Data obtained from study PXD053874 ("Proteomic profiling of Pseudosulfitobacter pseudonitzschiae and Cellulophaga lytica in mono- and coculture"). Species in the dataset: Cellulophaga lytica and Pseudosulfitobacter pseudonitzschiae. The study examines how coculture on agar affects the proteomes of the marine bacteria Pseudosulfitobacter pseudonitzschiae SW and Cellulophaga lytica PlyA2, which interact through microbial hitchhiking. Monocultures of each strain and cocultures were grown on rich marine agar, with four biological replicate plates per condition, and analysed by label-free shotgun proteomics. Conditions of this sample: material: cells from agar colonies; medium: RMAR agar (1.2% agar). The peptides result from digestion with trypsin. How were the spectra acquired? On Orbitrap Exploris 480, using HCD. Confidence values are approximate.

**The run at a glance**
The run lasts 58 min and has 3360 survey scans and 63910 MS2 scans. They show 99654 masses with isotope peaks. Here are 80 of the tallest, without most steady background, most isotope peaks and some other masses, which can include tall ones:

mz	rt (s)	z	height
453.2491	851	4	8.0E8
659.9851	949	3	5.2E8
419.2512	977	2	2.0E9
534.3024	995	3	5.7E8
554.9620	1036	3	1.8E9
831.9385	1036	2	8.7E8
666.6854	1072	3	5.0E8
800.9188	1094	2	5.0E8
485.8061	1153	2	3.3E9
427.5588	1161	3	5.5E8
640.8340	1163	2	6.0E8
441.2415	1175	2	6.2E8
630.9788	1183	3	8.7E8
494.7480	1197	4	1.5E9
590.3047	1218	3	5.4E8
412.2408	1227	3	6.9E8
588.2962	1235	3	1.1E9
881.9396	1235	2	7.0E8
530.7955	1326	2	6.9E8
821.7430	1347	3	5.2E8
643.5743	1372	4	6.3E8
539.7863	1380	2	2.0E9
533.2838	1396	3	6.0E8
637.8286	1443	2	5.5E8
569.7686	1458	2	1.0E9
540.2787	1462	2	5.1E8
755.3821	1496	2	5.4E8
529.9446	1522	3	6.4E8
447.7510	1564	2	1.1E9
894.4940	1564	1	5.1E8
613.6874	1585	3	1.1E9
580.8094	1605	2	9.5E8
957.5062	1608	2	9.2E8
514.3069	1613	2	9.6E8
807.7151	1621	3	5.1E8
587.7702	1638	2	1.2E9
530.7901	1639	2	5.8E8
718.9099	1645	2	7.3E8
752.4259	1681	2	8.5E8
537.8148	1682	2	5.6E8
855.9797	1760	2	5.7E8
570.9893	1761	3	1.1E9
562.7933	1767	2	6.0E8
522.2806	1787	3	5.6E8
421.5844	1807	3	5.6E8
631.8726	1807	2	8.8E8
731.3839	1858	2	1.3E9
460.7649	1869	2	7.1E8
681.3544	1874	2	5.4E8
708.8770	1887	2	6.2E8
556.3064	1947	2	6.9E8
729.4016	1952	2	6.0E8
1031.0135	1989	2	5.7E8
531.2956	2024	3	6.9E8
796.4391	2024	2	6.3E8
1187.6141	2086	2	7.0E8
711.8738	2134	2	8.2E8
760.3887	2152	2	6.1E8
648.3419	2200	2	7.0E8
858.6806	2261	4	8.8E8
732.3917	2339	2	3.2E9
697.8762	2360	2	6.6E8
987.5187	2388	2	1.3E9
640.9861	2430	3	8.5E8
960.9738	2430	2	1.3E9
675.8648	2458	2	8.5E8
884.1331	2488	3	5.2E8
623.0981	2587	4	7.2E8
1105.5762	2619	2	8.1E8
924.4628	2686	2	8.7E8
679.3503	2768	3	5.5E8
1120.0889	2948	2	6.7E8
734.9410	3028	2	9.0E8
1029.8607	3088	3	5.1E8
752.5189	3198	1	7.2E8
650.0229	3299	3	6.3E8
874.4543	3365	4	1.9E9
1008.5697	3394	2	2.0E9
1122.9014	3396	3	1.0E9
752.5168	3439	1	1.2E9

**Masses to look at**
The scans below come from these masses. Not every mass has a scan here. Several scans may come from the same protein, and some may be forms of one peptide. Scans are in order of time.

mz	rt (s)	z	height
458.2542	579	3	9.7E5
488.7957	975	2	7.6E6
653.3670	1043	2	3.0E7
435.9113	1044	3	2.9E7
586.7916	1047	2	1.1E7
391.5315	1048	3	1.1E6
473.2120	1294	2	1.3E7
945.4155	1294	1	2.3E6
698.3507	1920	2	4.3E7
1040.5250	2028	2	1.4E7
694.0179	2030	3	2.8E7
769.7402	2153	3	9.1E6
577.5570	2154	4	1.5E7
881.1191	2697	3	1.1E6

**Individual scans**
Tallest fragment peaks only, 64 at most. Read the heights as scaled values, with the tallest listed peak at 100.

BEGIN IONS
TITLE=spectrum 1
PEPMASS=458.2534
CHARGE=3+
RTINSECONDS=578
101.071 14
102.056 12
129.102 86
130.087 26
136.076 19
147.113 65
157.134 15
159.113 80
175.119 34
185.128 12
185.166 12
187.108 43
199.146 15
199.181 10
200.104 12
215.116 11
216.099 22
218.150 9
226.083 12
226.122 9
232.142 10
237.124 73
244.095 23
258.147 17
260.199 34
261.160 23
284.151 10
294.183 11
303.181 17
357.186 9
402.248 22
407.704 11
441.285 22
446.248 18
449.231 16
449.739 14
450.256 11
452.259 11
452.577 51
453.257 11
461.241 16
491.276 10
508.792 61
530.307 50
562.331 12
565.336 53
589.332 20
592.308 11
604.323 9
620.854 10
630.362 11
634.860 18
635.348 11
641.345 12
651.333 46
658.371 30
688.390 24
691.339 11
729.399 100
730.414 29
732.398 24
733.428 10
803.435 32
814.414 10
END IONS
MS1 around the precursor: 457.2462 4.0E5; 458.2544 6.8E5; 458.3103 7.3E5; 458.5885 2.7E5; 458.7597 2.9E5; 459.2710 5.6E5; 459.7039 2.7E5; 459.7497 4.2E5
Peaks accounted for: 102.056 = E immonium; 129.102 = y1-H2O; 130.087 = y1-NH3; 147.113 = y1; 216.099 = a2; 226.083 = b2-H2O; 244.095 = b2; 261.160 = y2; 452.577 = precursor-NH3³⁺; 461.241 = y4; 508.792 = y9²⁺; 565.336 = y10²⁺; 589.332 = y5; 620.854 = y11-H2O²⁺; 688.390 = y6
Assignment: NEIAEKVKAENK (0.99)
Source protein: Butyryl-CoA dehydrogenase (Celly_2543, F0RIL6)

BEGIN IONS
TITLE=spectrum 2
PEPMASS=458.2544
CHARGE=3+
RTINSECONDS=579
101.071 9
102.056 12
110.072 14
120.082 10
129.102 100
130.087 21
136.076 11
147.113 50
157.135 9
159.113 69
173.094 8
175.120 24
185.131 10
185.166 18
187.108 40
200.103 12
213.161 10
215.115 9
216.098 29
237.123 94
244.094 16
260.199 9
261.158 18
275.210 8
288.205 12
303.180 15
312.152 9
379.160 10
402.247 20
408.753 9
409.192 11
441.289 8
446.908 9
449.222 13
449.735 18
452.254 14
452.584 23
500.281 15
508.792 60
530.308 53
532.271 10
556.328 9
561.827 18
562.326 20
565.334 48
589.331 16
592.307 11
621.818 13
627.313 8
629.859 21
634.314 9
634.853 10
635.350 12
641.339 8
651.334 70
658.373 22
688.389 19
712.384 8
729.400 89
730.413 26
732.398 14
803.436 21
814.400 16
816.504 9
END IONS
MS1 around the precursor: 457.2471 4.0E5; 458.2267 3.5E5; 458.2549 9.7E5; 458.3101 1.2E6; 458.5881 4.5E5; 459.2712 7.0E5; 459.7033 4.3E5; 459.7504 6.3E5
The same precursor as scan 1 and at about the same time. Recurring here: that scan's b2, y1, y2, y5, y6, y9²⁺ and y10²⁺.
Peaks accounted for: 102.056 = E immonium; 129.102 = y1-H2O; 130.087 = y1-NH3; 147.113 = y1; 216.098 = a2; 244.094 = b2; 261.158 = y2; 408.753 = y7²⁺; 452.254 = precursor-H2O³⁺; 452.584 = precursor-NH3³⁺; 500.281 = y9-NH3²⁺; 508.792 = y9²⁺; 556.328 = y10-H2O²⁺; 565.334 = y10²⁺; 589.331 = y5; 629.859 = y11²⁺; 688.389 = y6; 816.504 = y7
Assignment: NEIAEKVKAENK (0.99)
Source protein: Butyryl-CoA dehydrogenase (Celly_2543, F0RIL6)

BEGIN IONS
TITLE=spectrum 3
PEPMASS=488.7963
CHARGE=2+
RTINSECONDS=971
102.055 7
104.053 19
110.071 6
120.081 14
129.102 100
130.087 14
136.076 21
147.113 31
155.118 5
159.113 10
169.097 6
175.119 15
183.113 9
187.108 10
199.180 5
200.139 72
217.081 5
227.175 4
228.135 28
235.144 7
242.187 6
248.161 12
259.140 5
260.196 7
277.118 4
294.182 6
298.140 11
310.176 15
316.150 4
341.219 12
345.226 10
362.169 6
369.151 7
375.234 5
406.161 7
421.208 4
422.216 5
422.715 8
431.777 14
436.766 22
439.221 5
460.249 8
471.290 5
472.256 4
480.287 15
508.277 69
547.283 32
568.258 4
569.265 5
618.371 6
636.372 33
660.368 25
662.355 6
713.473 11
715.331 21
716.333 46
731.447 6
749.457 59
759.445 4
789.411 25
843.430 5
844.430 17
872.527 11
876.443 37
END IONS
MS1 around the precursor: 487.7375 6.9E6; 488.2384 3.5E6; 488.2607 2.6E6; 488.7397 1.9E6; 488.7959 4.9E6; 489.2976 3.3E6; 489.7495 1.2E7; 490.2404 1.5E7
Peaks accounted for: 129.102 = y1-H2O; 130.087 = y1-NH3; 136.076 = Y immonium; 147.113 = y1; 199.180 = LL-CO internal; 200.139 = a2; 227.175 = LL internal; 228.135 = b2; 242.187 = LK internal; 248.161 = y2; 310.176 = y5-NH3²⁺; 341.219 = b3; 362.169 = PYT internal; 375.234 = y6²⁺; 431.777 = y7²⁺; 480.287 = precursor-NH3²⁺; 508.277 = y4; 636.372 = y5; 731.447 = y6-H2O; 749.457 = y6
Assignment: NLLKPYTK (0.99)
Source protein: 12-oxophytodienoate reductase (Celly_2878, F0RBP5)

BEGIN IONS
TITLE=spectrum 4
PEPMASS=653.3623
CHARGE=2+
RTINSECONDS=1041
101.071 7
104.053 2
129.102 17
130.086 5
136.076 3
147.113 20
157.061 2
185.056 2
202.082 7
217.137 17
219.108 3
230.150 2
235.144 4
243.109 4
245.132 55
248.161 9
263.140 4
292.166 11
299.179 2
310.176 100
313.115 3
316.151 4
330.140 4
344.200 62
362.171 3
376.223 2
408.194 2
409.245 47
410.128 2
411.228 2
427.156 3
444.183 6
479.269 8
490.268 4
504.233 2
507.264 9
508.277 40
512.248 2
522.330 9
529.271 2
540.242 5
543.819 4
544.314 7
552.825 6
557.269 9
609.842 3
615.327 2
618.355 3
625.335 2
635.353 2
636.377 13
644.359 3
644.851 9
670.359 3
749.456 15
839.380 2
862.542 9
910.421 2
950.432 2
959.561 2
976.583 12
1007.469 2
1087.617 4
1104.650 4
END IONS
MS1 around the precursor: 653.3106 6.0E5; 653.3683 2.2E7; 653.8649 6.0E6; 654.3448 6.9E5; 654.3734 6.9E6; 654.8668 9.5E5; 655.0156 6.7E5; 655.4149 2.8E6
Relative to scan 3, the neutral mass is about 329.13 Da heavier. Recurring here: scan 3's y1, y2, y4, y5 and y6. Shifted by that mass: scan 3's b2 to 557.269 (b5 here), b3 to 670.359 (b6 here).
Peaks accounted for: 101.071 = Q immonium; 129.102 = y1-H2O; 130.086 = y1-NH3; 136.076 = Y immonium; 147.113 = y1; 185.056 = b2-NH3; 202.082 = b2; 230.150 = y2-H2O; 243.109 = NQ internal; 248.161 = y2; 310.176 = y5-NH3²⁺; 313.115 = b3-NH3; 330.140 = b3; 362.171 = PYT internal; 411.228 = y3; 427.156 = b4-NH3; 444.183 = b4; 490.268 = y4-H2O; 508.277 = y4; 529.271 = a5; 540.242 = b5-NH3; 543.819 = y9-H2O²⁺; 544.314 = y9-NH3²⁺; 552.825 = y9²⁺; 557.269 = b5; 609.842 = y10²⁺; 618.355 = y5-H2O; 636.377 = y5; 644.359 = precursor-H2O²⁺; 644.851 = precursor-NH3²⁺; 670.359 = b6; 749.456 = y6; 862.542 = y7; 959.561 = y8-NH3; 976.583 = y8; 1087.617 = y9-NH3; 1104.650 = y9
Assignment: SNQNLLKPYTK (0.99)
Source protein: 12-oxophytodienoate reductase (Celly_2878, F0RBP5)

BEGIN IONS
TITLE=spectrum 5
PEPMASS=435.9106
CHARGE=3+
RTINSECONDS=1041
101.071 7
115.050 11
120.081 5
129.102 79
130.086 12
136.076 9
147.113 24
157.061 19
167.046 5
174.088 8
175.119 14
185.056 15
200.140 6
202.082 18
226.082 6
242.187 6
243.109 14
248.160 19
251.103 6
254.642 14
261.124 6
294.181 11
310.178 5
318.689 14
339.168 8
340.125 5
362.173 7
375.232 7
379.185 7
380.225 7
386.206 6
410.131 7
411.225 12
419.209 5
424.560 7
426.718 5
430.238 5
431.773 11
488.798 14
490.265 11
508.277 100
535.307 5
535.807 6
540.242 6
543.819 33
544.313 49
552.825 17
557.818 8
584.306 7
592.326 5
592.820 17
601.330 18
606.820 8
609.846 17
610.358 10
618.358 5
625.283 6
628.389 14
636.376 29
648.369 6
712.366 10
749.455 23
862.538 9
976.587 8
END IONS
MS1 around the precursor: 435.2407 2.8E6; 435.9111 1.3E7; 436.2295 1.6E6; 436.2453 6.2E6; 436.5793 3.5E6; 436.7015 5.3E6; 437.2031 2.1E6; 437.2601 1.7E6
The same neutral mass as scan 4, at another charge and at about the same time. The peaks in common include that scan's y3, y4, y5, y6, y7, y8, y9²⁺ and y10²⁺.
Peaks accounted for: 101.071 = Q immonium; 129.102 = y1-H2O; 130.086 = y1-NH3; 136.076 = Y immonium; 147.113 = y1; 174.088 = a2; 185.056 = b2-NH3; 202.082 = b2; 242.187 = LK internal; 243.109 = NQ internal; 248.160 = y2; 254.642 = y4²⁺; 261.124 = PY internal; 310.178 = y5-NH3²⁺; 318.689 = y5²⁺; 362.173 = PYT internal; 375.232 = y6²⁺; 411.225 = y3; 430.238 = precursor-NH3³⁺; 431.773 = y7²⁺; 488.798 = y8²⁺; 490.265 = y4-H2O; 508.277 = y4; 540.242 = b5-NH3; 543.819 = y9-H2O²⁺; 544.313 = y9-NH3²⁺; 552.825 = y9²⁺; 601.330 = y10-NH3²⁺; 609.846 = y10²⁺; 618.358 = y5-H2O; 636.376 = y5; 749.455 = y6; 862.538 = y7; 976.587 = y8
Assignment: SNQNLLKPYTK (0.99)
Source protein: 12-oxophytodienoate reductase (Celly_2878, F0RBP5)

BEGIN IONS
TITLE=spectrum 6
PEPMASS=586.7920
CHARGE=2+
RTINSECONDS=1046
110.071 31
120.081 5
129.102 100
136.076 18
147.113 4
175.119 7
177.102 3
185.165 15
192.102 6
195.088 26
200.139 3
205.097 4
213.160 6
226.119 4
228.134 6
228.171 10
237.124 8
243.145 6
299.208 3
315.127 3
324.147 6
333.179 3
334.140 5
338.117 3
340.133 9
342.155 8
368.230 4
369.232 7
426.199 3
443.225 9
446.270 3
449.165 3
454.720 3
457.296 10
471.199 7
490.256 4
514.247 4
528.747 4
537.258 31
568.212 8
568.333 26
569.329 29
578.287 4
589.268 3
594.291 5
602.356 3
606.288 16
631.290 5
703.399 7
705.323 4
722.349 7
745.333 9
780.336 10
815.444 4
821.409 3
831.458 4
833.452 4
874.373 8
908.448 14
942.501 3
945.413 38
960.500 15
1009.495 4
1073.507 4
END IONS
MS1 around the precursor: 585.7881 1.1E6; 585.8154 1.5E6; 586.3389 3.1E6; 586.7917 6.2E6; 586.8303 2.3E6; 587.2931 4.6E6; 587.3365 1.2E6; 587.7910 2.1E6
Peaks accounted for: 120.081 = F immonium; 136.076 = Y immonium; 228.171 = b2; 299.208 = b3; 315.127 = AEN internal; 340.133 = y2; 443.225 = KAEN internal; 528.747 = y8-NH3²⁺; 537.258 = y8²⁺; 631.290 = y4; 745.333 = y5; 815.444 = b7-H2O; 833.452 = b7; 874.373 = y6; 945.413 = y7; 1073.507 = y8
Assignment: VKAENKYC[+71.0371]F (0.90)
Source protein: Butyryl-CoA dehydrogenase (Celly_2543, F0RIL6)
Probable second peptide in the scan: YTSVQDFQGK (2+), giving 147.113 = y1; 594.291 = y5; 722.349 = y6; 821.409 = y7; 908.448 = y8; 1009.495 = y9

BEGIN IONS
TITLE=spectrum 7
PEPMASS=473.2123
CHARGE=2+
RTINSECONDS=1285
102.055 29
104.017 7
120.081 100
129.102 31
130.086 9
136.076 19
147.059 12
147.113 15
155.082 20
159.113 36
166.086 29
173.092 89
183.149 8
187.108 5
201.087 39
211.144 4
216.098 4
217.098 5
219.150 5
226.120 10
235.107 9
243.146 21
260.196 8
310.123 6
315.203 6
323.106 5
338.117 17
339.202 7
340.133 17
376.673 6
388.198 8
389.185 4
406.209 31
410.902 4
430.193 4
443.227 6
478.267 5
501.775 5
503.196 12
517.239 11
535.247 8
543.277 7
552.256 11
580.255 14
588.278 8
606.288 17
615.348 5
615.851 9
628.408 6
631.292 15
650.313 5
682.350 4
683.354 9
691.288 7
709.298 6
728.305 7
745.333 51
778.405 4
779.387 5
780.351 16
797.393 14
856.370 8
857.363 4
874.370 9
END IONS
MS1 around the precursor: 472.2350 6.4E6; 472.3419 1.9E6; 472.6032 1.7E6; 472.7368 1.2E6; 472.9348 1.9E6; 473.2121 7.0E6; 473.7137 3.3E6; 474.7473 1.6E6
Relative to scan 6, this peptide measures about 227.16 Da lighter. Shared peaks include that scan's y2, y4, y5 and y6. Moved by the same mass: scan 6's b7 to 606.288 (b5 here).
Peaks accounted for: 102.055 = E immonium; 120.081 = F immonium; 136.076 = Y immonium; 166.086 = y1; 173.092 = a2; 201.087 = b2; 243.146 = NK internal; 310.123 = YC[+71.0371]-CO internal; 338.117 = YC[+71.0371] internal; 340.133 = y2; 406.209 = NKY internal; 443.227 = b4; 503.196 = y3; 535.247 = ENKY internal; 580.255 = NKYC[+71.0371] internal; 588.278 = b5-H2O; 606.288 = b5; 631.292 = y4; 728.305 = y5-NH3; 745.333 = y5; 856.370 = y6-H2O; 874.370 = y6
Assignment: AENKYC[+71.0371]F (0.90)
Source protein: Butyryl-CoA dehydrogenase (Celly_2543, F0RIL6)

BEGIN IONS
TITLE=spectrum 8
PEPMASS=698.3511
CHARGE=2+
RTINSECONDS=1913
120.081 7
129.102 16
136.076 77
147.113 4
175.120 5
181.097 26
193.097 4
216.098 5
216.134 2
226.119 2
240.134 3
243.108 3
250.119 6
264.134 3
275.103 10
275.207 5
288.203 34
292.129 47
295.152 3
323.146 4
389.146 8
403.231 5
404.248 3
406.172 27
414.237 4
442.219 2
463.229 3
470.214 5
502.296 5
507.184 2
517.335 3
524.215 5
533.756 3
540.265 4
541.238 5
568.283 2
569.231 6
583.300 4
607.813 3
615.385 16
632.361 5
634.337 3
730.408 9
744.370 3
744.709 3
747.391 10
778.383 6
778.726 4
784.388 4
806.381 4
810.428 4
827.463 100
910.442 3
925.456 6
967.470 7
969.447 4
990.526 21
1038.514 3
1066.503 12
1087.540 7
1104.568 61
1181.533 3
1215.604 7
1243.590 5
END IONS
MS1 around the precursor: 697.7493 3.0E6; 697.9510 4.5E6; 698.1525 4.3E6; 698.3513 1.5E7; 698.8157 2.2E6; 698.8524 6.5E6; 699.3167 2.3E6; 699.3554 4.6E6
Peaks accounted for: 136.076 = Y immonium; 175.120 = y1; 243.108 = QN internal; 264.134 = a2; 275.103 = b2-NH3; 288.203 = y2; 292.129 = b2; 389.146 = b3-NH3; 403.231 = y3; 406.172 = b3; 414.237 = y7²⁺; 502.296 = y4; 540.265 = PDIVD internal; 541.238 = a4; 569.231 = b4; 607.813 = y10-H2O²⁺; 615.385 = y5; 730.408 = y6; 810.428 = y7-NH3; 827.463 = y7; 990.526 = y8; 1087.540 = y9-NH3; 1104.568 = y9; 1215.604 = y10-NH3
Assignment: YQNYPDIVDLR (0.99)
Source protein: Butyryl-CoA dehydrogenase (Celly_2543, F0RIL6)

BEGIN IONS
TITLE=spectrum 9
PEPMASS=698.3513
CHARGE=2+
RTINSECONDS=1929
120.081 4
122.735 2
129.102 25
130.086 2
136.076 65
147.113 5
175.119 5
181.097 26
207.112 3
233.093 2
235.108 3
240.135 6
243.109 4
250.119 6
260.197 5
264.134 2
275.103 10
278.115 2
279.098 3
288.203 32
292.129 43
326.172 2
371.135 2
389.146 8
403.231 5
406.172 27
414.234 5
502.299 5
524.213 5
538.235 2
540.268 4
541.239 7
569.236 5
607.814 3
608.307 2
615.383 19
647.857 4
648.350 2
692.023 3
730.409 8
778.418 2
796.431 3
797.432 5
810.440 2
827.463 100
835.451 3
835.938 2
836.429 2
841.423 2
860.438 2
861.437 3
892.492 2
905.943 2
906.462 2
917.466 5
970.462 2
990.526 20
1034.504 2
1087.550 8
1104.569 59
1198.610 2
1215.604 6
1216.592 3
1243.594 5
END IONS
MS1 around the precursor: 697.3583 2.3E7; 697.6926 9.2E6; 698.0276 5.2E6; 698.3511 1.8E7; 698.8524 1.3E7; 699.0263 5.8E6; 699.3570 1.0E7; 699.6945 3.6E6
The same precursor as scan 8 and at about the same time. The peaks in common include scan 8's y3, y4, y5, y6, y7, y7²⁺, y8 and y9.
Peaks accounted for: 136.076 = Y immonium; 175.119 = y1; 243.109 = QN internal; 250.119 = NY-CO internal; 264.134 = a2; 275.103 = b2-NH3; 278.115 = NY internal; 288.203 = y2; 292.129 = b2; 326.172 = PDI internal; 389.146 = b3-NH3; 403.231 = y3; 406.172 = b3; 414.234 = y7²⁺; 502.299 = y4; 540.268 = PDIVD internal; 541.239 = a4; 569.236 = b4; 607.814 = y10-H2O²⁺; 608.307 = y10-NH3²⁺; 615.383 = y5; 730.409 = y6; 810.440 = y7-NH3; 827.463 = y7; 990.526 = y8; 1087.550 = y9-NH3; 1104.569 = y9; 1215.604 = y10-NH3
Assignment: YQNYPDIVDLR (0.99)
Source protein: Butyryl-CoA dehydrogenase (Celly_2543, F0RIL6)

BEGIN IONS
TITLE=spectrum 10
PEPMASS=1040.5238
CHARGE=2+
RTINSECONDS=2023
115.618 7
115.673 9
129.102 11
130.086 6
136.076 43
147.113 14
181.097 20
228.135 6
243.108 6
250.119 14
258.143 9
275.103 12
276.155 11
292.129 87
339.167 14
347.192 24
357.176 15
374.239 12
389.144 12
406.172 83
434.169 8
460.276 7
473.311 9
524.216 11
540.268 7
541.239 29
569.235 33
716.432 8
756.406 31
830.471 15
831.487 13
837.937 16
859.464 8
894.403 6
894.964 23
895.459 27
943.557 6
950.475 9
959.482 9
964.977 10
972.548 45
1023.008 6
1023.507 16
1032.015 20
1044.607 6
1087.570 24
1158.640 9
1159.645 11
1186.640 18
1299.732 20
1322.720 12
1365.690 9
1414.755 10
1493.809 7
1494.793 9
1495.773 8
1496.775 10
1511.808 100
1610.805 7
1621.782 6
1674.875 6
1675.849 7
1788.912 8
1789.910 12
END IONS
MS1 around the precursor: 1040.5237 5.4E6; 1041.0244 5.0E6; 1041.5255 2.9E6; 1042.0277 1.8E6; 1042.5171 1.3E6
Compared with scan 9, this peptide measures about 684.34 Da heavier. Shared peaks include that scan's b2, b3 and b4. Shifted by that mass: that scan's y1 to 859.464 (y7 here), y2 to 972.548 (y8 here), y3 to 1087.570 (y9 here), y4 to 1186.640 (y10 here), y5 to 1299.732 (y11 here).
Peaks accounted for: 129.102 = y1-H2O; 130.086 = y1-NH3; 136.076 = Y immonium; 147.113 = y1; 243.108 = QN internal; 258.143 = y2-H2O; 275.103 = b2-NH3; 276.155 = y2; 292.129 = b2; 339.167 = NEI-H2O internal; 347.192 = y3; 357.176 = NEI internal; 389.144 = b3-NH3; 406.172 = b3; 460.276 = y4; 540.268 = PDIVD internal; 541.239 = a4; 569.235 = b4; 756.406 = y13²⁺; 837.937 = y14²⁺; 859.464 = y7; 894.403 = b7; 894.964 = y15²⁺; 895.459 = y15²⁺ 13C; 950.475 = y16-NH3²⁺; 972.548 = y8; 1032.015 = precursor-NH3²⁺; 1087.570 = y9; 1186.640 = y10; 1299.732 = y11; 1414.755 = y12; 1511.808 = y13; 1674.875 = y14; 1788.912 = y15; 1789.910 = y15 13C
Assignment: YQNYPDIVDLRNEIAEK (0.99)
Source protein: Butyryl-CoA dehydrogenase (Celly_2543, F0RIL6)

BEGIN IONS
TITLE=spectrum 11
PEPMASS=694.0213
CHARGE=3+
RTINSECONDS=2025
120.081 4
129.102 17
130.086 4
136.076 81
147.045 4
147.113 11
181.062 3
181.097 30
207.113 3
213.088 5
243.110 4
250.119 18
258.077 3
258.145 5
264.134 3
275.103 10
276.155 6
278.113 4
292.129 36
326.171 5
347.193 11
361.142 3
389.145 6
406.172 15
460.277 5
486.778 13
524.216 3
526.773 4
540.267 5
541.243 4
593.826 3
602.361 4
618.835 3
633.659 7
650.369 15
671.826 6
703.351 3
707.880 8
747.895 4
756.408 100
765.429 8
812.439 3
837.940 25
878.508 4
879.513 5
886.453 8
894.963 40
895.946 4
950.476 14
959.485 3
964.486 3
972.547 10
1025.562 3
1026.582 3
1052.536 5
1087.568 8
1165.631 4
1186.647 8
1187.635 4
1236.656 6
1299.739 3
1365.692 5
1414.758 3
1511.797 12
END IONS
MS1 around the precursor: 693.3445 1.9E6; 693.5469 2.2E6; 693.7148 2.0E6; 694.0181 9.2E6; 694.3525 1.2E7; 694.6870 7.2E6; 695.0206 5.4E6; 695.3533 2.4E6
The same neutral mass as scan 10, in a different charge state and at about the same time. Shared peaks include scan 10's y9, y10, y11, y12, y13, y13²⁺, y14²⁺ and y15²⁺.
Peaks accounted for: 129.102 = y1-H2O; 130.086 = y1-NH3; 136.076 = Y immonium; 147.113 = y1; 213.088 = PD internal; 243.110 = QN internal; 250.119 = NY-CO internal; 258.145 = y2-H2O; 264.134 = a2; 275.103 = b2-NH3; 276.155 = y2; 278.113 = NY internal; 292.129 = b2; 326.171 = PDI internal; 347.193 = y3; 389.145 = b3-NH3; 406.172 = b3; 460.277 = y4; 486.778 = y8²⁺; 540.267 = PDIVD internal; 593.826 = y10²⁺; 650.369 = y11²⁺; 707.880 = y12²⁺; 747.895 = y13-NH3²⁺; 756.408 = y13²⁺; 837.940 = y14²⁺; 886.453 = y15-NH3²⁺; 894.963 = y15²⁺; 950.476 = y16-NH3²⁺; 972.547 = y8; 1087.568 = y9; 1186.647 = y10; 1299.739 = y11; 1414.758 = y12; 1511.797 = y13
Assignment: YQNYPDIVDLRNEIAEK (0.99)
Source protein: Butyryl-CoA dehydrogenase (Celly_2543, F0RIL6)

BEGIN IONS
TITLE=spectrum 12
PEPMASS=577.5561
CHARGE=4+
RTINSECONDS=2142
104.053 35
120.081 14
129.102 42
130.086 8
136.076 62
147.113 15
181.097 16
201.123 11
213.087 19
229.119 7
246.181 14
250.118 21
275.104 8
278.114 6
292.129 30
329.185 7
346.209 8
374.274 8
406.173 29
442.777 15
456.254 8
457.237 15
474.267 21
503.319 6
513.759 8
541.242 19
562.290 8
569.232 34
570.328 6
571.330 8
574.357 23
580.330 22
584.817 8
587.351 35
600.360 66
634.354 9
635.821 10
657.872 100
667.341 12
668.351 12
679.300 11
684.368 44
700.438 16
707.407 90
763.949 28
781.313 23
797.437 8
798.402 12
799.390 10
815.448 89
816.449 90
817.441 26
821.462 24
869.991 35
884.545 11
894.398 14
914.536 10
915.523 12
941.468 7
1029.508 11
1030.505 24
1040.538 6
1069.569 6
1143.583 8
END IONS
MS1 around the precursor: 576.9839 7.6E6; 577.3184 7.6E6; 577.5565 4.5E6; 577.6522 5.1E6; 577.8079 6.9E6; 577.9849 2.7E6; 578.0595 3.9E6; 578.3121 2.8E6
Against scan 11, the neutral mass is about 227.15 Da heavier. The peaks in common include scan 11's b2, b3 and y1. Shifted by that mass, divided by the ion's charge: scan 11's y2 to 503.319 (y4 here), y3 to 574.357 (y5 here), y8²⁺ to 600.360 (y10²⁺ here), y10²⁺ to 707.407 (y12²⁺ here), y11²⁺ to 763.949 (y13²⁺ here).
Peaks accounted for: 129.102 = y1-H2O; 130.086 = y1-NH3; 136.076 = Y immonium; 147.113 = y1; 201.123 = DI-CO internal; 213.087 = PD internal; 229.119 = DI internal; 246.181 = y2; 250.118 = NY-CO internal; 275.104 = b2-NH3; 278.114 = NY internal; 292.129 = b2; 329.185 = AEK internal; 374.274 = y3; 406.173 = b3; 503.319 = y4; 541.242 = a4; 569.232 = b4; 574.357 = y5; 580.330 = y15³⁺; 600.360 = y10²⁺; 657.872 = y11²⁺; 707.407 = y12²⁺; 763.949 = y13²⁺; 781.313 = b6; 821.462 = y14²⁺; 869.991 = y15²⁺; 894.398 = b7
Assignment: YQNYPDIVDLRNEIAEKVK (0.99)
Source protein: Butyryl-CoA dehydrogenase (Celly_2543, F0RIL6)
Probable second peptide in the scan: KLNVDNMVDLLQQAK (3+), giving 346.209 = y3; 474.267 = y4; 570.328 = b5; 587.351 = y5; 684.368 = b6; 700.438 = y6; 914.536 = y8; 1029.508 = b9

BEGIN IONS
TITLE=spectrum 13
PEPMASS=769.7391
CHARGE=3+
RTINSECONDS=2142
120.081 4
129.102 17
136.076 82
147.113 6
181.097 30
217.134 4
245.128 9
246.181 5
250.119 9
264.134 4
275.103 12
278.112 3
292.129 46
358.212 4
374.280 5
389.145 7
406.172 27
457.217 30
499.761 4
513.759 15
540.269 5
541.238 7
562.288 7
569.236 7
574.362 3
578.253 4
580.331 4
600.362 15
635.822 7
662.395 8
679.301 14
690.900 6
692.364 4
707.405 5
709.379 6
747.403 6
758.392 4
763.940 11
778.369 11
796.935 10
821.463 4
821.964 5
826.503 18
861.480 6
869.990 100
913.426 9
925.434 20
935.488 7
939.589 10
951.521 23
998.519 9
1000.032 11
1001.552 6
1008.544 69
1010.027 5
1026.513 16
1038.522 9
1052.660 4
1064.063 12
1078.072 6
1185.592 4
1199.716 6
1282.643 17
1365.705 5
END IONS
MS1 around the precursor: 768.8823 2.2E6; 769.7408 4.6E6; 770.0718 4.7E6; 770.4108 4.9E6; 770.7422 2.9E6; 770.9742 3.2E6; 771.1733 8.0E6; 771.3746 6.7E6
The same neutral mass as scan 12, at another charge and at about the same time. Shared peaks include scan 12's y1, y2, y3, y5, y10²⁺, y12²⁺, y14²⁺ and y15²⁺.
Peaks accounted for: 129.102 = y1-H2O; 136.076 = Y immonium; 147.113 = y1; 246.181 = y2; 250.119 = NY-CO internal; 264.134 = a2; 275.103 = b2-NH3; 278.112 = NY internal; 292.129 = b2; 374.280 = y3; 389.145 = b3-NH3; 406.172 = b3; 540.269 = PDIVD internal; 541.238 = a4; 569.236 = b4; 574.362 = y5; 600.362 = y10²⁺; 707.405 = y12²⁺; 821.463 = y14²⁺; 821.964 = y14²⁺ 13C; 861.480 = y15-NH3²⁺; 869.990 = y15²⁺; 951.521 = y16²⁺; 1000.032 = y17-NH3²⁺; 1008.544 = y17²⁺; 1064.063 = y18-NH3²⁺; 1199.716 = y10
Assignment: YQNYPDIVDLRNEIAEKVK (0.99)
Source protein: Butyryl-CoA dehydrogenase (Celly_2543, F0RIL6)

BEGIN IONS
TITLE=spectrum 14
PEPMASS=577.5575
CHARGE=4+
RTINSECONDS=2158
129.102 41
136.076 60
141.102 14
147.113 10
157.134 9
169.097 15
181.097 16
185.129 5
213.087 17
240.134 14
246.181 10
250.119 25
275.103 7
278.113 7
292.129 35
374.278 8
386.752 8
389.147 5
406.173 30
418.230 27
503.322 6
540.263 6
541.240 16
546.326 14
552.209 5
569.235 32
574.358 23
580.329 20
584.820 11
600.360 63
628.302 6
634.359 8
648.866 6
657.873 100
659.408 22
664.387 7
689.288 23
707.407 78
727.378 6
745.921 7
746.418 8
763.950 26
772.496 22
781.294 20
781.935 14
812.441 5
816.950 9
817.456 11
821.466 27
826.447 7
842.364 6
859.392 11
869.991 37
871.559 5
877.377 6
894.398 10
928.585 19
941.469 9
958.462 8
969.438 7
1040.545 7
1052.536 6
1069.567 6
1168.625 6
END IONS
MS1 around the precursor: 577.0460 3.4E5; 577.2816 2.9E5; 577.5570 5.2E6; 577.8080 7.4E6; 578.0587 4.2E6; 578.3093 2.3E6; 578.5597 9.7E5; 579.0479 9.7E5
Same neutral mass as scan 13, at another charge and at about the same time. The peaks in common include that scan's y1, y2, y3, y5, y10²⁺, y12²⁺, y14²⁺ and y15²⁺.
Peaks accounted for: 129.102 = y1-H2O; 136.076 = Y immonium; 147.113 = y1; 157.134 = IA-CO internal; 185.129 = IA internal; 213.087 = PD internal; 246.181 = y2; 250.119 = NY-CO internal; 275.103 = b2-NH3; 278.113 = NY internal; 292.129 = b2; 374.278 = y3; 389.147 = b3-NH3; 406.173 = b3; 503.322 = y4; 540.263 = PDIVD internal; 541.240 = a4; 552.209 = b4-NH3; 569.235 = b4; 574.358 = y5; 580.329 = y15³⁺; 600.360 = y10²⁺; 648.866 = y11-H2O²⁺; 657.873 = y11²⁺; 707.407 = y12²⁺; 763.950 = y13²⁺; 821.466 = y14²⁺; 869.991 = y15²⁺; 877.377 = b7-NH3; 894.398 = b7; 958.462 = b16-H2O²⁺
Assignment: YQNYPDIVDLRNEIAEKVK (0.99)
Source protein: Butyryl-CoA dehydrogenase (Celly_2543, F0RIL6)

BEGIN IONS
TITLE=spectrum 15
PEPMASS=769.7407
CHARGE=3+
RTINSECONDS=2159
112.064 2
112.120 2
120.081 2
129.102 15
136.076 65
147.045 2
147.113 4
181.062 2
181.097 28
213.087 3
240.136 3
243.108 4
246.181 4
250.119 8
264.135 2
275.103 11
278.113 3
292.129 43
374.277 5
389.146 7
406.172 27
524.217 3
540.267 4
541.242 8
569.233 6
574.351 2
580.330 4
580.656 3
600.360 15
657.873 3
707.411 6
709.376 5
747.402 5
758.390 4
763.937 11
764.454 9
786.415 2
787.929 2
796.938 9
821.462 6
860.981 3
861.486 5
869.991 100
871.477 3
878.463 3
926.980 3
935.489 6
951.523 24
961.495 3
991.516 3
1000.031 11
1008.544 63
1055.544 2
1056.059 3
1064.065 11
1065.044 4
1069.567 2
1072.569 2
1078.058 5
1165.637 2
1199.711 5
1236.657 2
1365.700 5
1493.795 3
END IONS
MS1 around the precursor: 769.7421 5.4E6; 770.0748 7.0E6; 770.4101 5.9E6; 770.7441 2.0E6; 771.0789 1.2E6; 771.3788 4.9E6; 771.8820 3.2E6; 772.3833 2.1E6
The same neutral mass as scan 14, in a different charge state and at about the same time. Shared peaks include scan 14's y2, y3, y5, y10²⁺, y11²⁺, y12²⁺, y14²⁺ and y15²⁺.
Peaks accounted for: 129.102 = y1-H2O; 136.076 = Y immonium; 147.113 = y1; 213.087 = PD internal; 243.108 = QN internal; 246.181 = y2; 250.119 = NY-CO internal; 264.135 = a2; 275.103 = b2-NH3; 278.113 = NY internal; 292.129 = b2; 374.277 = y3; 389.146 = b3-NH3; 406.172 = b3; 540.267 = PDIVD internal; 541.242 = a4; 569.233 = b4; 574.351 = y5; 600.360 = y10²⁺; 657.873 = y11²⁺; 707.411 = y12²⁺; 821.462 = y14²⁺; 860.981 = y15-H2O²⁺; 861.486 = y15-NH3²⁺; 869.991 = y15²⁺; 951.523 = y16²⁺; 1000.031 = y17-NH3²⁺; 1008.544 = y17²⁺; 1064.065 = y18-NH3²⁺; 1072.569 = y18²⁺; 1199.711 = y10
Assignment: YQNYPDIVDLRNEIAEKVK (0.99)
Source protein: Butyryl-CoA dehydrogenase (Celly_2543, F0RIL6)

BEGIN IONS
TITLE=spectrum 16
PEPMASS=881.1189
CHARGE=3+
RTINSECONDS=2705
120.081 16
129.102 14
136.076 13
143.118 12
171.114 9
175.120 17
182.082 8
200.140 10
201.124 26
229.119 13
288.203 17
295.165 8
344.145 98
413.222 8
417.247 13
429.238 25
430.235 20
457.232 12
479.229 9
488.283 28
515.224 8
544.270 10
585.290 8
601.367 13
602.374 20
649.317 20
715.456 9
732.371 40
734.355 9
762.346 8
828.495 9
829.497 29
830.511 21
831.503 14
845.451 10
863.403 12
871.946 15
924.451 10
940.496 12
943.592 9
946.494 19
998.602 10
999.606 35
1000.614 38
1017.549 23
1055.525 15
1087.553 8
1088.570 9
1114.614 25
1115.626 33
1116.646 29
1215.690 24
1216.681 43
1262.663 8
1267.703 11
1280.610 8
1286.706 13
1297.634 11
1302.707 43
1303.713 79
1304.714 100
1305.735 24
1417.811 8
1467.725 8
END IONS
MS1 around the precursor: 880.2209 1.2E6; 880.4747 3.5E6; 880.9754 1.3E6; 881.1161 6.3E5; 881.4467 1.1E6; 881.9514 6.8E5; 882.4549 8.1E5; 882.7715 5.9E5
Peaks accounted for: no assignments
Assignment: unassigned

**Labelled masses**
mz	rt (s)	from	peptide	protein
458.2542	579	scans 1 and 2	NEIAEKVKAENK	Butyryl-CoA dehydrogenase (F0RIL6)
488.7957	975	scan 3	NLLKPYTK	12-oxophytodienoate reductase (F0RBP5)
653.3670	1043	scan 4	SNQNLLKPYTK	12-oxophytodienoate reductase (F0RBP5)
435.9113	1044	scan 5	SNQNLLKPYTK	12-oxophytodienoate reductase (F0RBP5)
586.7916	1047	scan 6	VKAENKYC[+71.0371]F	Butyryl-CoA dehydrogenase (F0RIL6)
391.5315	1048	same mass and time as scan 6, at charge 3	VKAENKYC[+71.0371]F	Butyryl-CoA dehydrogenase (F0RIL6)
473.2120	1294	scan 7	AENKYC[+71.0371]F	Butyryl-CoA dehydrogenase (F0RIL6)
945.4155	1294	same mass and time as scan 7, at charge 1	AENKYC[+71.0371]F	Butyryl-CoA dehydrogenase (F0RIL6)
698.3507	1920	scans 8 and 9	YQNYPDIVDLR	Butyryl-CoA dehydrogenase (F0RIL6)
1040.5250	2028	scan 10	YQNYPDIVDLRNEIAEK	Butyryl-CoA dehydrogenase (F0RIL6)
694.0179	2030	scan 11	YQNYPDIVDLRNEIAEK	Butyryl-CoA dehydrogenase (F0RIL6)
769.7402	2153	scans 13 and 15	YQNYPDIVDLRNEIAEKVK	Butyryl-CoA dehydrogenase (F0RIL6)
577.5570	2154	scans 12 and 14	YQNYPDIVDLRNEIAEKVK	Butyryl-CoA dehydrogenase (F0RIL6)
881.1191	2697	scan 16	unknown	-

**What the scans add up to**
- Scans 1, 2, 6, 7, 8, 9, 10, 11, 12, 13, 14 and 15: 6 peptides of Butyryl-CoA dehydrogenase (Celly_2543, F0RIL6). These scans cover residues 577-602 of its 602 residues.
- Scans 3, 4 and 5: 2 peptides of 12-oxophytodienoate reductase (Celly_2878, F0RBP5). These scans cover residues 2-12 of its 364 residues.